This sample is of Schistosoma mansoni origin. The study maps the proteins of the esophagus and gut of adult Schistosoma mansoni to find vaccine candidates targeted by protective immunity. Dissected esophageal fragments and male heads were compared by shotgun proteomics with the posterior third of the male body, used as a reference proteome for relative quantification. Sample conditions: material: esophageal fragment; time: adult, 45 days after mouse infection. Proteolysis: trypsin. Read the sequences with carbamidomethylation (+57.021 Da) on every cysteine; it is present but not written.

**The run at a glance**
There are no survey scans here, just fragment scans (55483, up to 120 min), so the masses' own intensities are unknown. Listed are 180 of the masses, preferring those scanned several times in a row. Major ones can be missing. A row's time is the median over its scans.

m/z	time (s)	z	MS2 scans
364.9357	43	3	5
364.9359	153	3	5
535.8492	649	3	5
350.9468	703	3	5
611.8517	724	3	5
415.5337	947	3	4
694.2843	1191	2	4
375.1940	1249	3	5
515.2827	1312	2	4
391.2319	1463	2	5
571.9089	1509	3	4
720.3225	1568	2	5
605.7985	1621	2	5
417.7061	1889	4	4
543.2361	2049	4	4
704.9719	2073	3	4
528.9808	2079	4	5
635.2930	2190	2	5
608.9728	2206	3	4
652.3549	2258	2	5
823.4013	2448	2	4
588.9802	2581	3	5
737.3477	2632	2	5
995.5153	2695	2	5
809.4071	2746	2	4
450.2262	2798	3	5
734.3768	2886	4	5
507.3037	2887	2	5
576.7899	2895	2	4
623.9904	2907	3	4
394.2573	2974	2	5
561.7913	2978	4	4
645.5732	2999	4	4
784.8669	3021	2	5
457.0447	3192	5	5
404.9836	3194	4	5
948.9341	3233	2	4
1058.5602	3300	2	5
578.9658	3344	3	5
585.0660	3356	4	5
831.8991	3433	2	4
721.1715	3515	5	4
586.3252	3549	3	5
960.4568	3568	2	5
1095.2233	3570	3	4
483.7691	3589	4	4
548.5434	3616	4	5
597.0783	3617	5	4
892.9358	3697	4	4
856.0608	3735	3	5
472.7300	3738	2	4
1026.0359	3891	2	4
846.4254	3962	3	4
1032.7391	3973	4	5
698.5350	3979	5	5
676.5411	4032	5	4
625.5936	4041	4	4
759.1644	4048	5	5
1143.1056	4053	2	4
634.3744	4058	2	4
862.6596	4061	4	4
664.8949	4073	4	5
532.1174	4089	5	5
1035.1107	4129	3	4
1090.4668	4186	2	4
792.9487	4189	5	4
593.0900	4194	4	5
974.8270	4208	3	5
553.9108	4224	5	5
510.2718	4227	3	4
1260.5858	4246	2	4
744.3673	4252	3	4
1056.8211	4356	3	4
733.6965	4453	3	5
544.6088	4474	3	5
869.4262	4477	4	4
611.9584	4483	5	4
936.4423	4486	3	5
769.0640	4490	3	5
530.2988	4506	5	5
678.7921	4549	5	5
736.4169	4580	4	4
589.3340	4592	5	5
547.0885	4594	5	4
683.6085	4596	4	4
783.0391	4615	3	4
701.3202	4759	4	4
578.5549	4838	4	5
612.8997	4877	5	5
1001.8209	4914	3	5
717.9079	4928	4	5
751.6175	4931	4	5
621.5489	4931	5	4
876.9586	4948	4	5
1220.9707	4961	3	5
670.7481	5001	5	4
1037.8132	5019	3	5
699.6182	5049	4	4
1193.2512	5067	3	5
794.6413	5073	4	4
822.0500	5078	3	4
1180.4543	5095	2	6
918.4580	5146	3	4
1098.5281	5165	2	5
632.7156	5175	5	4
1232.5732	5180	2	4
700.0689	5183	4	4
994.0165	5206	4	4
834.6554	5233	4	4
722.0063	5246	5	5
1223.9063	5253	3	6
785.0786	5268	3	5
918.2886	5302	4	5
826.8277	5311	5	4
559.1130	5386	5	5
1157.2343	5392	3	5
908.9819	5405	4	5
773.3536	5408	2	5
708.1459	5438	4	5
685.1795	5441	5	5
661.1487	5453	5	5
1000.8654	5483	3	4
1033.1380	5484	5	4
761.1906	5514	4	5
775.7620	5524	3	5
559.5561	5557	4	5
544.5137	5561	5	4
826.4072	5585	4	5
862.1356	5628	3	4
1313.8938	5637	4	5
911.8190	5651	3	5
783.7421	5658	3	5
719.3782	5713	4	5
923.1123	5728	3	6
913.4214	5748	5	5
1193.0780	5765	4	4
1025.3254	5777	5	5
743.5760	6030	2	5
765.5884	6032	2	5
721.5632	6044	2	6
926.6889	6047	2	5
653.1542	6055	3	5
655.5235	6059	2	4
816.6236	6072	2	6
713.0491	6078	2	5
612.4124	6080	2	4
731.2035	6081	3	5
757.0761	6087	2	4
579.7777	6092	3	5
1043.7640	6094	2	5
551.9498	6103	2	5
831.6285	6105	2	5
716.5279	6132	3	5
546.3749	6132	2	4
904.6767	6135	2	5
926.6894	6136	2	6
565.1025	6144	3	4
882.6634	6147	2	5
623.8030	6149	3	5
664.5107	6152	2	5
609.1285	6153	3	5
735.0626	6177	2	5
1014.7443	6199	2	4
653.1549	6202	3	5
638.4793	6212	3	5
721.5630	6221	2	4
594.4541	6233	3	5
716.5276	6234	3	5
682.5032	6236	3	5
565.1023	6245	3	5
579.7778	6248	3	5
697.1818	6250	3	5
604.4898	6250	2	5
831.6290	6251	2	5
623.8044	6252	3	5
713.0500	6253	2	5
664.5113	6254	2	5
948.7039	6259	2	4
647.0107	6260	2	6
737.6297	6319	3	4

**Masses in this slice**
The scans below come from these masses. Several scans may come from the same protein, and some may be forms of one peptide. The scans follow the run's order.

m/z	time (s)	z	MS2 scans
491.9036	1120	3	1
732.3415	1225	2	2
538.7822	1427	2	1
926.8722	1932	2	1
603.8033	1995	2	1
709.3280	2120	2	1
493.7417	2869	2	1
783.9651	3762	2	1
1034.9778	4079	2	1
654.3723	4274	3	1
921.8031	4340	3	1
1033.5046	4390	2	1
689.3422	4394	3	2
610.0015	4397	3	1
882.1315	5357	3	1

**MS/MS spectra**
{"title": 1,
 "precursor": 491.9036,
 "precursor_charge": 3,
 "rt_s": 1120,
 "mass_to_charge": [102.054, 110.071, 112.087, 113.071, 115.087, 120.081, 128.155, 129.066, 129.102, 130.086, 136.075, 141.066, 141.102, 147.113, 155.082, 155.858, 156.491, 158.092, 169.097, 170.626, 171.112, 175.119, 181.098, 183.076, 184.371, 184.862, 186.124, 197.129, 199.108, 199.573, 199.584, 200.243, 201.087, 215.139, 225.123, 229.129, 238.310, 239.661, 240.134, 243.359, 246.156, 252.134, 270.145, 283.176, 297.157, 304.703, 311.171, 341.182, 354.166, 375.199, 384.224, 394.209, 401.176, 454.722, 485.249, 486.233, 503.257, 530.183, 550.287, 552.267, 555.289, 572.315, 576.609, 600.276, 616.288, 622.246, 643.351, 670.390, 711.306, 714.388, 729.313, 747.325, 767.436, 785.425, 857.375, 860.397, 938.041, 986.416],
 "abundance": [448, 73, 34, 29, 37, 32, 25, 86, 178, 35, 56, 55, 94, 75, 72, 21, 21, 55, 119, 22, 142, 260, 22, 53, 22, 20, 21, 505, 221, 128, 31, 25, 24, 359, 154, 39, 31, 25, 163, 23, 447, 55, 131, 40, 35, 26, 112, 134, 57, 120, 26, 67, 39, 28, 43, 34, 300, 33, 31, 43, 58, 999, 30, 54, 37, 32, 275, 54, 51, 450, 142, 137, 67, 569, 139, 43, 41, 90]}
Suggested sequence: ELEAQREDQEAR [0.99]
Peak identities:
ion	m/z
a(1)+	102.054
Imm-R-NH3	112.087
y(1)-NH3+	158.092
y(1)+	175.119
a(2)+	215.139
b(2)-H2O+	225.123
y(2)-NH3+	229.129
y(2)+	246.156
y(4)++	252.134
b(3)-H2O+	354.166
y(3)+	375.199
internal RED	401.176
y(4)-H2O+	485.249
y(4)+	503.257
y(5)-H2O+	600.276
y(10)++	616.288
y(6)-H2O+	729.313
y(6)+	747.325

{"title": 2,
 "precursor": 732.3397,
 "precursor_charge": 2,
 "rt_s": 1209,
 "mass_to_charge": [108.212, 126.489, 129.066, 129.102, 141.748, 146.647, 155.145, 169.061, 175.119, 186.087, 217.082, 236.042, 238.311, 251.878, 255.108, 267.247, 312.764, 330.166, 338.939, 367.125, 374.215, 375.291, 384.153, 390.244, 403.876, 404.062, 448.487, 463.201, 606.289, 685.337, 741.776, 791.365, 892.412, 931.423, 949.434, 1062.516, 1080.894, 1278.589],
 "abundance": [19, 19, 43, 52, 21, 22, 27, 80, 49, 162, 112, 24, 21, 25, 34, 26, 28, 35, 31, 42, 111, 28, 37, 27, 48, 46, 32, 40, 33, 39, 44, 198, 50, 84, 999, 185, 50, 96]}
Suggested sequence: GQSEIGTSNTDAQR [0.99]
Peak identities:
ion	m/z
b(2)-NH3+	169.061
y(1)+	175.119
b(2)+	186.087
internal SE	217.082
b(3)-H2O+	255.108
internal SEI	330.166
y(3)+	374.215
b(4)-H2O+	384.153
y(7)+	791.365
y(8)+	892.412
y(9)-H2O+	931.423
y(9)+	949.434
y(10)+	1062.516
y(12)+	1278.589

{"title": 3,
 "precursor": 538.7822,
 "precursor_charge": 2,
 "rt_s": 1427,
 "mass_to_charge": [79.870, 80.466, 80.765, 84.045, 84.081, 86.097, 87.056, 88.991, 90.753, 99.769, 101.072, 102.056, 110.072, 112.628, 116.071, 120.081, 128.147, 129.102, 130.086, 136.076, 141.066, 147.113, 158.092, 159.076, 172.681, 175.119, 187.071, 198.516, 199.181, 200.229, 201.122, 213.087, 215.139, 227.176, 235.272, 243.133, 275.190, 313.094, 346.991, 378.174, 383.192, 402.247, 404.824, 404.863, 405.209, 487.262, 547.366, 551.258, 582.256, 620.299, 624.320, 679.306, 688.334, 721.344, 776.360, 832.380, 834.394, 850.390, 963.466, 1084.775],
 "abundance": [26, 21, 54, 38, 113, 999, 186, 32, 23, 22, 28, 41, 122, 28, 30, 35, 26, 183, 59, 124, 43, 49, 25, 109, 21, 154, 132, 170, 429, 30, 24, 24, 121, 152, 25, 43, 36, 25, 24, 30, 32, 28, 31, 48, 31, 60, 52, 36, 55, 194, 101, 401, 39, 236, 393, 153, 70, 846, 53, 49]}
Suggested sequence: LLETSQTER [0.99]
Peak identities:
ion	m/z
Imm-E-H2O	84.045
Imm-L/I	86.097
Imm-Q	101.072
Imm-E	102.056
y(1)-NH3+	158.092
y(1)+	175.119
a(2)+	199.181
internal LE-CO	215.139
b(2)+	227.176
internal LE	243.133
y(3)+	405.209
y(5)+	620.299
y(6)+	721.344
y(7)-H2O+	832.380
y(7)+	850.390
y(8)+	963.466

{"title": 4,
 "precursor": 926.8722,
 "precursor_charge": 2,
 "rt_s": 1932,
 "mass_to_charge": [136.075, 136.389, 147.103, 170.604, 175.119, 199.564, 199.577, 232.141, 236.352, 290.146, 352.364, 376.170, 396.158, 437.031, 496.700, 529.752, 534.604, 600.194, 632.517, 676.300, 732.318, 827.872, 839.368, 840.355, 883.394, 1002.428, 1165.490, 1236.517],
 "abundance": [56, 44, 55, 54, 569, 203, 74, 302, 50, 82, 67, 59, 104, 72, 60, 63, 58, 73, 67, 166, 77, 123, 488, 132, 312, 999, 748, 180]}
Suggested sequence: GNDTNDAYYYSNQDGR [0.90]
Peak identities:
ion	m/z
Imm-Y	136.075
y(1)+	175.119
y(2)+	232.141
b(6)-NH3+	600.194
y(6)+	676.300
y(7)+	839.368
y(8)+	1002.428
y(9)+	1165.490
y(10)+	1236.517

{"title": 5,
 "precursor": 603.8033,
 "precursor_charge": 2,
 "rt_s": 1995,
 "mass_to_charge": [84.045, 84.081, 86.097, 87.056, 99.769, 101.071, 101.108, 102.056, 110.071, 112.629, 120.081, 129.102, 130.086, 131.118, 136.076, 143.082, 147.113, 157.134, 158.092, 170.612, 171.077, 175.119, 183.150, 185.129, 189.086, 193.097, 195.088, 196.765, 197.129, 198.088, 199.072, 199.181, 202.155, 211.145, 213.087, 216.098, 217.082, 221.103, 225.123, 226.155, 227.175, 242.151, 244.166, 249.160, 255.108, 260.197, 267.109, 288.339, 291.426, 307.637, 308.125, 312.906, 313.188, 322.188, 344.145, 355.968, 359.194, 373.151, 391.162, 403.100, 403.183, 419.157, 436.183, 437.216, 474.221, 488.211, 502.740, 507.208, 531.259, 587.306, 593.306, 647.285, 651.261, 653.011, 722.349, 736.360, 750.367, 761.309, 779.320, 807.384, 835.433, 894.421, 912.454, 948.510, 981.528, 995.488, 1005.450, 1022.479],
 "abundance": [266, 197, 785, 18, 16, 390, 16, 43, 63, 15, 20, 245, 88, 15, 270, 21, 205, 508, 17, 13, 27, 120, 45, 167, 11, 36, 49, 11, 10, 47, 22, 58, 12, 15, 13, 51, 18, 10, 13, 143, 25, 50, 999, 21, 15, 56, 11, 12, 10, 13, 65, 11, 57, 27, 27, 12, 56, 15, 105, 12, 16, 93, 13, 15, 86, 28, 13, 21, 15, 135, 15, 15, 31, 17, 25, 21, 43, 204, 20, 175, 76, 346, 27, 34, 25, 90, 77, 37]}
Suggested sequence: ALQSGYIDDPK [0.99]
Peak identities:
ion	m/z
Imm-Q-NH3	84.045
Imm-K-NH3	84.081
Imm-L/I	86.097
Imm-Q	101.071
Imm-K	101.108
y(1)-H2O+	129.102
y(1)-NH3+	130.086
Imm-Y	136.076
y(1)+	147.113
a(2)+	157.134
b(2)+	185.129
internal QS-H2O	198.088
internal DP	213.087
internal QS	216.098
y(2)-H2O+	226.155
internal LQ	242.151
y(2)+	244.166
internal SGY	308.125
b(3)+	313.188
internal IDD	344.145
y(3)+	359.194
internal QSGY	436.183
y(4)+	474.221
y(9)-H2O++	502.740
internal YIDD	507.208
y(5)+	587.306
y(6)+	750.367
y(7)+	807.384
y(8)+	894.421
y(9)-NH3+	1005.450
y(9)+	1022.479

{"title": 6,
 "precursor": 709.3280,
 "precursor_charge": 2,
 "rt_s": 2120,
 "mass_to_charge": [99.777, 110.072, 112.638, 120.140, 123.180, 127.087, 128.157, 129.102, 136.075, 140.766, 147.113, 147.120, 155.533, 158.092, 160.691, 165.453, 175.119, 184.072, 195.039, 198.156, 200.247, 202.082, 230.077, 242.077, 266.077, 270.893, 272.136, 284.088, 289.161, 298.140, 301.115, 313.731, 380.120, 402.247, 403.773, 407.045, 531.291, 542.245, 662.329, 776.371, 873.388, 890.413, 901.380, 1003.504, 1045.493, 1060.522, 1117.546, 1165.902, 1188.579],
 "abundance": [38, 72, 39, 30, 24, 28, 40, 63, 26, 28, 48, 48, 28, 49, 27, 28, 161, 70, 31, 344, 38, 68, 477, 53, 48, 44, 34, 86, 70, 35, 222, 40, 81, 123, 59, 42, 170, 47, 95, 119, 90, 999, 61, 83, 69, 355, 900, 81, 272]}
Suggested sequence: NDAGGINNMEINR [0.99]
Peak identities:
ion	m/z
y(1)-NH3+	158.092
y(1)+	175.119
a(2)+	202.082
b(2)+	230.077
y(2)-NH3+	272.136
b(3)-NH3+	284.088
y(2)+	289.161
b(3)+	301.115
y(3)+	402.247
y(4)+	531.291
y(5)+	662.329
y(6)+	776.371
y(7)-NH3+	873.388
y(7)+	890.413
y(8)+	1003.504
y(9)+	1060.522
y(10)+	1117.546
y(11)+	1188.579

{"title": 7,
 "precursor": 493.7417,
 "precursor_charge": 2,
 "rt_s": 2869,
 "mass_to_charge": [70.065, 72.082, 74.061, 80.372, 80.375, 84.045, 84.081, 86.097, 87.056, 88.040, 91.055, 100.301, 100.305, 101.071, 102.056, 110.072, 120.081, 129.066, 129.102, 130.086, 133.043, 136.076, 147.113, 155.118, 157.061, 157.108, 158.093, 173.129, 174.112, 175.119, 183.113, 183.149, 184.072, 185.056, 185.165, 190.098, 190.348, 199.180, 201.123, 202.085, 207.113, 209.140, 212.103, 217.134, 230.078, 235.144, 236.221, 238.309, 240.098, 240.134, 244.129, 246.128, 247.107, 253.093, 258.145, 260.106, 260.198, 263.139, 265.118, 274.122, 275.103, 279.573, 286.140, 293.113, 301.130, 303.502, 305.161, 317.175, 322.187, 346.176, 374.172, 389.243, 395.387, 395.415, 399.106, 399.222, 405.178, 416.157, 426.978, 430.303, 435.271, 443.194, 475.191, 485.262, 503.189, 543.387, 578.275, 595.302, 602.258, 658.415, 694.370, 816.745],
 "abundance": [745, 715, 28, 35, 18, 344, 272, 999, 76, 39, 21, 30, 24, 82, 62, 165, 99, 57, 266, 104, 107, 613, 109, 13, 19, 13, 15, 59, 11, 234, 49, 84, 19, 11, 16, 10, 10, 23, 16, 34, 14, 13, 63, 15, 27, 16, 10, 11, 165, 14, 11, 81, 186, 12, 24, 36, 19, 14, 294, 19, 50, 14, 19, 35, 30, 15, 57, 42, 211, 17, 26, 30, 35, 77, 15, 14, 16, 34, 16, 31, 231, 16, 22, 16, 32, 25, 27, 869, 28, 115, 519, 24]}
Suggested sequence: EYVCIFR [0.99]
Peak identities:
ion	m/z
Imm-V	72.082
Imm-E-H2O	84.045
Imm-L/I	86.097
a(1)+	102.056
Imm-F	120.081
Imm-C(cam)	133.043
Imm-Y	136.076
y(1)-H2O+	157.108
y(1)-NH3+	158.093
y(1)+	175.119
internal YV-CO	235.144
internal CI-CO	246.128
internal VC	260.106
internal YV	263.139
a(2)+	265.118
internal CI	274.122
b(2)-H2O+	275.103
b(2)+	293.113
y(2)-NH3+	305.161
y(2)+	322.187
b(3)-H2O+	374.172
y(3)+	435.271
y(4)-NH3+	578.275
y(4)+	595.302
y(5)+	694.370

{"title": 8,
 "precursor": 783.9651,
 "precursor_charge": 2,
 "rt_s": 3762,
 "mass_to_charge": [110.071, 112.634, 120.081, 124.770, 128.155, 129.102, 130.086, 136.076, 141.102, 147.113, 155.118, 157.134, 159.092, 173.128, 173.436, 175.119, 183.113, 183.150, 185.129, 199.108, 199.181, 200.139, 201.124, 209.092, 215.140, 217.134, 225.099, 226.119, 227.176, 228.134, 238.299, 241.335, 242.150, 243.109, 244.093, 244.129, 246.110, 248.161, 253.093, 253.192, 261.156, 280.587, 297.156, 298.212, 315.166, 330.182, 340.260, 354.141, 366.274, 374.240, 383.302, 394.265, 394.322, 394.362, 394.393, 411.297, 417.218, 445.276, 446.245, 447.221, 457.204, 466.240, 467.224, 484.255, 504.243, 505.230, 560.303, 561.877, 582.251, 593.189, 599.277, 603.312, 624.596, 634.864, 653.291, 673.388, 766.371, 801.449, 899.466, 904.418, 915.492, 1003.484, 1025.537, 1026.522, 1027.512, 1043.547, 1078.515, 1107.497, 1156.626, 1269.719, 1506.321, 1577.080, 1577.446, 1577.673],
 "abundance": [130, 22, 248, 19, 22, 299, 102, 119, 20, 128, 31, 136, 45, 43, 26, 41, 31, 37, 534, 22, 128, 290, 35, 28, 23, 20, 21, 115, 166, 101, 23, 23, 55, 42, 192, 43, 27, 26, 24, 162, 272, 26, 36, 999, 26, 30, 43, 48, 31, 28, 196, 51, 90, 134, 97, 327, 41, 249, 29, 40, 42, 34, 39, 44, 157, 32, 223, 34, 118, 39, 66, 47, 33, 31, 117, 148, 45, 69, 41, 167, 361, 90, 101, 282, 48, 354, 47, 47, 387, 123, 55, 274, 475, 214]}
Suggested sequence: LALLIQNQLDAINK [0.99]
Peak identities:
ion	m/z
y(1)-H2O+	129.102
y(1)-NH3+	130.086
y(1)+	147.113
a(2)+	157.134
b(2)+	185.129
internal LL-CO	199.181
internal LL	227.176
internal IQ	242.150
internal QN	243.109
y(2)-NH3+	244.129
y(2)+	261.156
b(3)+	298.212
internal LLI	340.260
y(3)+	374.240
a(4)+	383.302
b(4)+	411.297
y(4)+	445.276
internal IQNQ	484.255
y(5)+	560.303
y(6)+	673.388
y(7)+	801.449
y(8)+	915.492
y(9)-H2O+	1025.537
y(9)-NH3+	1026.522
y(9)+	1043.547
y(10)+	1156.626
y(11)+	1269.719
Probably mixed in: NISFTVWDVGGQDK/2 at m/z 783.38, with b(2)+ 228.134, b(3)+ 315.166, y(4)+ 447.221, y(5)+ 504.243, y(6)+ 603.312, y(8)+ 904.418, y(9)+ 1003.484

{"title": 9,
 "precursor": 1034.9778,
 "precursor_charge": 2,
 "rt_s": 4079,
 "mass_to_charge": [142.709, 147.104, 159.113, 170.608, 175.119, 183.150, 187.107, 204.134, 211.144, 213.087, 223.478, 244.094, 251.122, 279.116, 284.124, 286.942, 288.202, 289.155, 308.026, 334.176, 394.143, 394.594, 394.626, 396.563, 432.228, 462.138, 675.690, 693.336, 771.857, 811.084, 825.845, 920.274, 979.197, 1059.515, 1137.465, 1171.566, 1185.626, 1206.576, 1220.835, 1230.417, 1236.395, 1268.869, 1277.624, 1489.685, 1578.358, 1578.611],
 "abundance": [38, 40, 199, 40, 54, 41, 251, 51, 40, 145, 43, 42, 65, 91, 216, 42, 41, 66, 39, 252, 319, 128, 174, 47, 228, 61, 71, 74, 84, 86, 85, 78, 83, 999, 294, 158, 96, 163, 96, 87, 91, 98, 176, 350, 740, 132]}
Suggested sequence: SVFMDPDAFPENLSSPMGK [0.90]
Peak identities:
ion	m/z
a(2)+	159.113
b(2)+	187.107
y(2)+	204.134
internal PDA	284.124
b(3)+	334.176
internal FMD	394.143
y(4)+	432.228
y(10)+	1059.515
y(11)+	1206.576
y(12)+	1277.624
y(14)+	1489.685

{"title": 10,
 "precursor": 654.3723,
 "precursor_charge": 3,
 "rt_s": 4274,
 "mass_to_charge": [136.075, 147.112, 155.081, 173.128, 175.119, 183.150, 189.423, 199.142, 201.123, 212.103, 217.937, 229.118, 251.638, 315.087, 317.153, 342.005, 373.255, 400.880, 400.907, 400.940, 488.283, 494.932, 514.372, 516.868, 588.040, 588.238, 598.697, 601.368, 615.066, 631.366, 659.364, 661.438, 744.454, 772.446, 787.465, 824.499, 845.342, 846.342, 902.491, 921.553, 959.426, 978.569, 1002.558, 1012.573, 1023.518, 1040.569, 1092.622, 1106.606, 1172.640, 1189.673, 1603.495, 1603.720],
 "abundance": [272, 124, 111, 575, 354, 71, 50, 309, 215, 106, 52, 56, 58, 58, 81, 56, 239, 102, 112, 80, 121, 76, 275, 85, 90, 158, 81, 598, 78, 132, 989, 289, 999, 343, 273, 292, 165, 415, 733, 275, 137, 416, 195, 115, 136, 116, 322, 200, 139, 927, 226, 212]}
Suggested sequence: AFRGVQIPNGPYFLLLR [0.90]
Peak identities:
ion	m/z
Imm-Y	136.075
internal GP	155.081
y(1)+	175.119
internal PN	212.103
y(4)+	514.372
a(6)+	631.366
b(6)+	659.364
y(5)+	661.438
a(7)+	744.454
b(7)+	772.446
y(6)+	824.499
y(7)+	921.553
y(8)+	978.569
a(10)+	1012.573
b(10)+	1040.569
y(9)+	1092.622
y(10)-NH3+	1172.640
y(10)+	1189.673
Probably mixed in: GHYTEGAELVDSVLDVVR/3 at m/z 653.67, with y(3)+ 373.255, y(4)+ 488.283, b(5)+ 588.238, y(5)+ 601.368, y(7)+ 787.465, b(8)+ 845.342, y(8)+ 902.491

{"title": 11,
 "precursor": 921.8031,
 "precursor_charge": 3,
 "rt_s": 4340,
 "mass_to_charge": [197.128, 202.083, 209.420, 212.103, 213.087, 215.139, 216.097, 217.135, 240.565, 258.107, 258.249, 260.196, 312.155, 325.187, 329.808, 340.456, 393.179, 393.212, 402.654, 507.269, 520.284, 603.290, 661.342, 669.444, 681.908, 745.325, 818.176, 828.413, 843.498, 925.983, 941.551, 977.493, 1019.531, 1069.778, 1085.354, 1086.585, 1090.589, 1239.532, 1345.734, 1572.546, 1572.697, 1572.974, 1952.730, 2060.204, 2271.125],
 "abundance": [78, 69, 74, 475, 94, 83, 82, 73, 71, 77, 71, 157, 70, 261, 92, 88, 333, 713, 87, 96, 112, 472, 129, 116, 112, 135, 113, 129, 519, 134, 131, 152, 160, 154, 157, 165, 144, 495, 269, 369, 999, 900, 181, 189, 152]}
Suggested sequence: NSAETPGHNSLMPNLLENPLIMEIK picked at isotope +1 [0.75]
Peak identities:
ion	m/z
b(2)+	202.083
y(2)+	260.196
y(4)+	520.284
y(7)+	843.498
y(9)+	1086.585
b(12)+	1239.532

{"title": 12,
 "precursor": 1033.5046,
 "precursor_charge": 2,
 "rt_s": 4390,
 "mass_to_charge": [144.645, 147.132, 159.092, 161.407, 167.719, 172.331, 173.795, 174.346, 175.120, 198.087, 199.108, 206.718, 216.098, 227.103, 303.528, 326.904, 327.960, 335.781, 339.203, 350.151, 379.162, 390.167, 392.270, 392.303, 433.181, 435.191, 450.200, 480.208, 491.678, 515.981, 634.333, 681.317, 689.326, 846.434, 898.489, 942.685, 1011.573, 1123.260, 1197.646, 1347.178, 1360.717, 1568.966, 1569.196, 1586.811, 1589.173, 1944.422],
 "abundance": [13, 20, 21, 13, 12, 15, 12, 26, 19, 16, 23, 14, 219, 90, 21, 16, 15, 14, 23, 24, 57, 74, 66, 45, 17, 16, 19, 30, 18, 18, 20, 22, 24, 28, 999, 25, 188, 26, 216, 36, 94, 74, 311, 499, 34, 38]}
Suggested sequence: TNYTPEYWIPIQWAQR [0.90]
Peak identities:
ion	m/z
Imm-W	159.092
y(1)+	175.120
b(2)-H2O+	198.087
internal TP	199.108
b(2)+	216.098
internal PE	227.103
internal PIQ	339.203
internal YW	350.151
b(3)+	379.162
internal PEY	390.167
b(4)+	480.208
internal PEYWI	689.326
y(7)+	898.489
y(8)+	1011.573
y(9)+	1197.646
y(10)+	1360.717
y(12)+	1586.811

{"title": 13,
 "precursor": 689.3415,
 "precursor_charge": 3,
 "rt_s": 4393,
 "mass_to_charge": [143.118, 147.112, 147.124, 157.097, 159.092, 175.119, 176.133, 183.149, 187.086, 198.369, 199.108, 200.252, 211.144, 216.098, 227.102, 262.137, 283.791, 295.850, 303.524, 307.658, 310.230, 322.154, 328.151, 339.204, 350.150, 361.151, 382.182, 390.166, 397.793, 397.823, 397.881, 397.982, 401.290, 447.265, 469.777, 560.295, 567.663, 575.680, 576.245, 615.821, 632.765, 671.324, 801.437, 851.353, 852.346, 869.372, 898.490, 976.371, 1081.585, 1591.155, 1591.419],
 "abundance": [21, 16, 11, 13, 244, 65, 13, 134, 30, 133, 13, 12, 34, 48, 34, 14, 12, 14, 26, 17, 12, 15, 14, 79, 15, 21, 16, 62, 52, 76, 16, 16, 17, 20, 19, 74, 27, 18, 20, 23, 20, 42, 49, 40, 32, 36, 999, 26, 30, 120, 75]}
The same neutral mass as scan 12, in a different charge state and at about the same time. Recurring here: that scan's b(2)+, y(1)+ and y(7)+.
Suggested sequence: TNYTPEYWIPIQWAQR [0.90]
Peak identities:
ion	m/z
Imm-W	159.092
y(1)+	175.119
internal IP-CO	183.149
internal TP	199.108
internal IP	211.144
b(2)+	216.098
internal PE	227.102
internal YW-CO	322.154
internal TPE	328.151
internal PIQ	339.204
internal YW	350.150
b(3)-H2O+	361.151
internal PEY	390.166
y(4)+	560.295
internal PEYW	576.245
y(5)-NH3+	671.324
y(6)+	801.437
b(7)-H2O+	851.353
b(7)-NH3+	852.346
b(7)+	869.372
y(7)+	898.490

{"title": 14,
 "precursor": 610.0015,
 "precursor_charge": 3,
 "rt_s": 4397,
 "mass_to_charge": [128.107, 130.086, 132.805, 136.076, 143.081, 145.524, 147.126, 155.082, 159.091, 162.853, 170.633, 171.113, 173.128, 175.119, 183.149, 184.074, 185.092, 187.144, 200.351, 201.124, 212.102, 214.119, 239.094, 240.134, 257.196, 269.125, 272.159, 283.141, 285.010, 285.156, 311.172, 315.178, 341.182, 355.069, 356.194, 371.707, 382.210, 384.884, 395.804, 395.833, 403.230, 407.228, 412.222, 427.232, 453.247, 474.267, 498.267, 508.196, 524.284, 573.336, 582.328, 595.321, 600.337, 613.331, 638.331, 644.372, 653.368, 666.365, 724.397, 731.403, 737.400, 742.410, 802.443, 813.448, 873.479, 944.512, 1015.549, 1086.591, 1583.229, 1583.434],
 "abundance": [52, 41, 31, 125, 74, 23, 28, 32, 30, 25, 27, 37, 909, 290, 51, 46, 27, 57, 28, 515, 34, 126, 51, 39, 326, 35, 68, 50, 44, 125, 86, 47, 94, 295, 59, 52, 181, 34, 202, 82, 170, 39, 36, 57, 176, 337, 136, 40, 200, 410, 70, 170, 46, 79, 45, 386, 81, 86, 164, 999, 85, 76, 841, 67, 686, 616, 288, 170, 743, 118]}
Suggested sequence: TVASVAAAAAAAAASAVAVER [0.99]
Peak identities:
ion	m/z
internal AA	143.081
internal VA	171.113
a(2)+	173.128
y(1)+	175.119
b(2)+	201.124
internal AAA	214.119
b(3)+	272.159
internal AAAA	285.156
b(4)-H2O+	341.182
y(3)+	403.230
y(4)+	474.267
y(5)+	573.336
b(7)-H2O+	582.328
b(7)+	600.337
y(6)+	644.372
b(8)-H2O+	653.368
b(9)-H2O+	724.397
y(7)+	731.403
b(9)+	742.410
y(8)+	802.443
b(10)+	813.448
y(9)+	873.479
y(10)+	944.512
y(11)+	1015.549
y(12)+	1086.591

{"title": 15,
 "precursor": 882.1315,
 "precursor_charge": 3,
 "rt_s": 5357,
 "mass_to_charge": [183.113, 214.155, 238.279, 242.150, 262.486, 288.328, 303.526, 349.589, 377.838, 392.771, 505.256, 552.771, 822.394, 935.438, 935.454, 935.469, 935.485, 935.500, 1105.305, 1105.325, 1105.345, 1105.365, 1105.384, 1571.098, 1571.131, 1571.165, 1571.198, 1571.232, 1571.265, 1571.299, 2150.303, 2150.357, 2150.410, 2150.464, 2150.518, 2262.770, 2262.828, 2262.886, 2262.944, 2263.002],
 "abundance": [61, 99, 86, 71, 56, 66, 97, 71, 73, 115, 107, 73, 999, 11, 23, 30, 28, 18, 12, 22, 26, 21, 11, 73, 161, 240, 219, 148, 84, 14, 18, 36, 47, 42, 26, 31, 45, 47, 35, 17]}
Suggested sequence: QIDLNENIISLLQNTIPGYGLCR [0.60]
Peak identities:
ion	m/z
a(2)+	214.155
b(2)+	242.150
y(4)+	505.256
y(7)+	822.394
y(8)+	935.469

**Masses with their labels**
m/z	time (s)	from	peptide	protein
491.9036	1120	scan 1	ELEAQREDQEAR	Liprin-alpha-2 (A0A5K4FFH3)
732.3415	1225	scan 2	GQSEIGTSNTDAQR	Liprin-alpha-2 (A0A5K4FFH3)
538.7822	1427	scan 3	LLETSQTER	Liprin-alpha-2 (A0A5K4FFH3)
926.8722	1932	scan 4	GNDTNDAYYYSNQDGR	Liprin-alpha-2 (A0A5K4FFH3)
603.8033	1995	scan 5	ALQSGYIDDPK	Bestrophin homolog (A0A5K4EY29)
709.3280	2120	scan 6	NDAGGINNMEINR	Putative multiple pdz domain protein (A0A3Q0KQL5)
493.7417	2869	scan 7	EYVCIFR	PUA domain-containing protein (A0A5K4EFY9)
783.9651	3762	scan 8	LALLIQNQLDAINK	Liprin-alpha-2 (A0A5K4FFH3)
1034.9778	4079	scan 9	SVFMDPDAFPENLSSPMGK	Bestrophin homolog (A0A5K4EY29)
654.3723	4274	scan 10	AFRGVQIPNGPYFLLLR	Putative multiple pdz domain protein (A0A3Q0KQL5)
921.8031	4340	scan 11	NSAETPGHNSLMPNLLENPLIMEIK picked at isotope +1 (uncertain)	Ge1_WD40 domain-containing protein (A0A3Q0KLN6), if the peptide is right
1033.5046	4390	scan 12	TNYTPEYWIPIQWAQR	Bestrophin homolog (A0A5K4EY29)
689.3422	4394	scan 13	TNYTPEYWIPIQWAQR	Bestrophin homolog (A0A5K4EY29)
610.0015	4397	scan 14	TVASVAAAAAAAAASAVAVER	Liprin-alpha-2 (A0A5K4FFH3)
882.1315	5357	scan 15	QIDLNENIISLLQNTIPGYGLCR (uncertain)	Putative multiple pdz domain protein (A0A3Q0KQL5), if the peptide is right

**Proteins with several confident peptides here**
- Scans 1, 2, 3, 4, 8 and 14: 6 peptides of Liprin-alpha-2 (A0A5K4FFH3). These scans cover residues 291-311, 350-361, 582-590, 686-713 and 761-776 of its 2044 residues.
- Scans 5, 9, 12 and 13: 3 peptides of Bestrophin homolog (A0A5K4EY29). These scans cover residues 311-326, 331-341 and 457-475 of its 570 residues.
- Scans 6 and 10: 2 peptides of Putative multiple pdz domain protein (A0A3Q0KQL5). These scans cover residues 258-274 and 439-451 of its 1600 residues. Scan 15 may belong here too.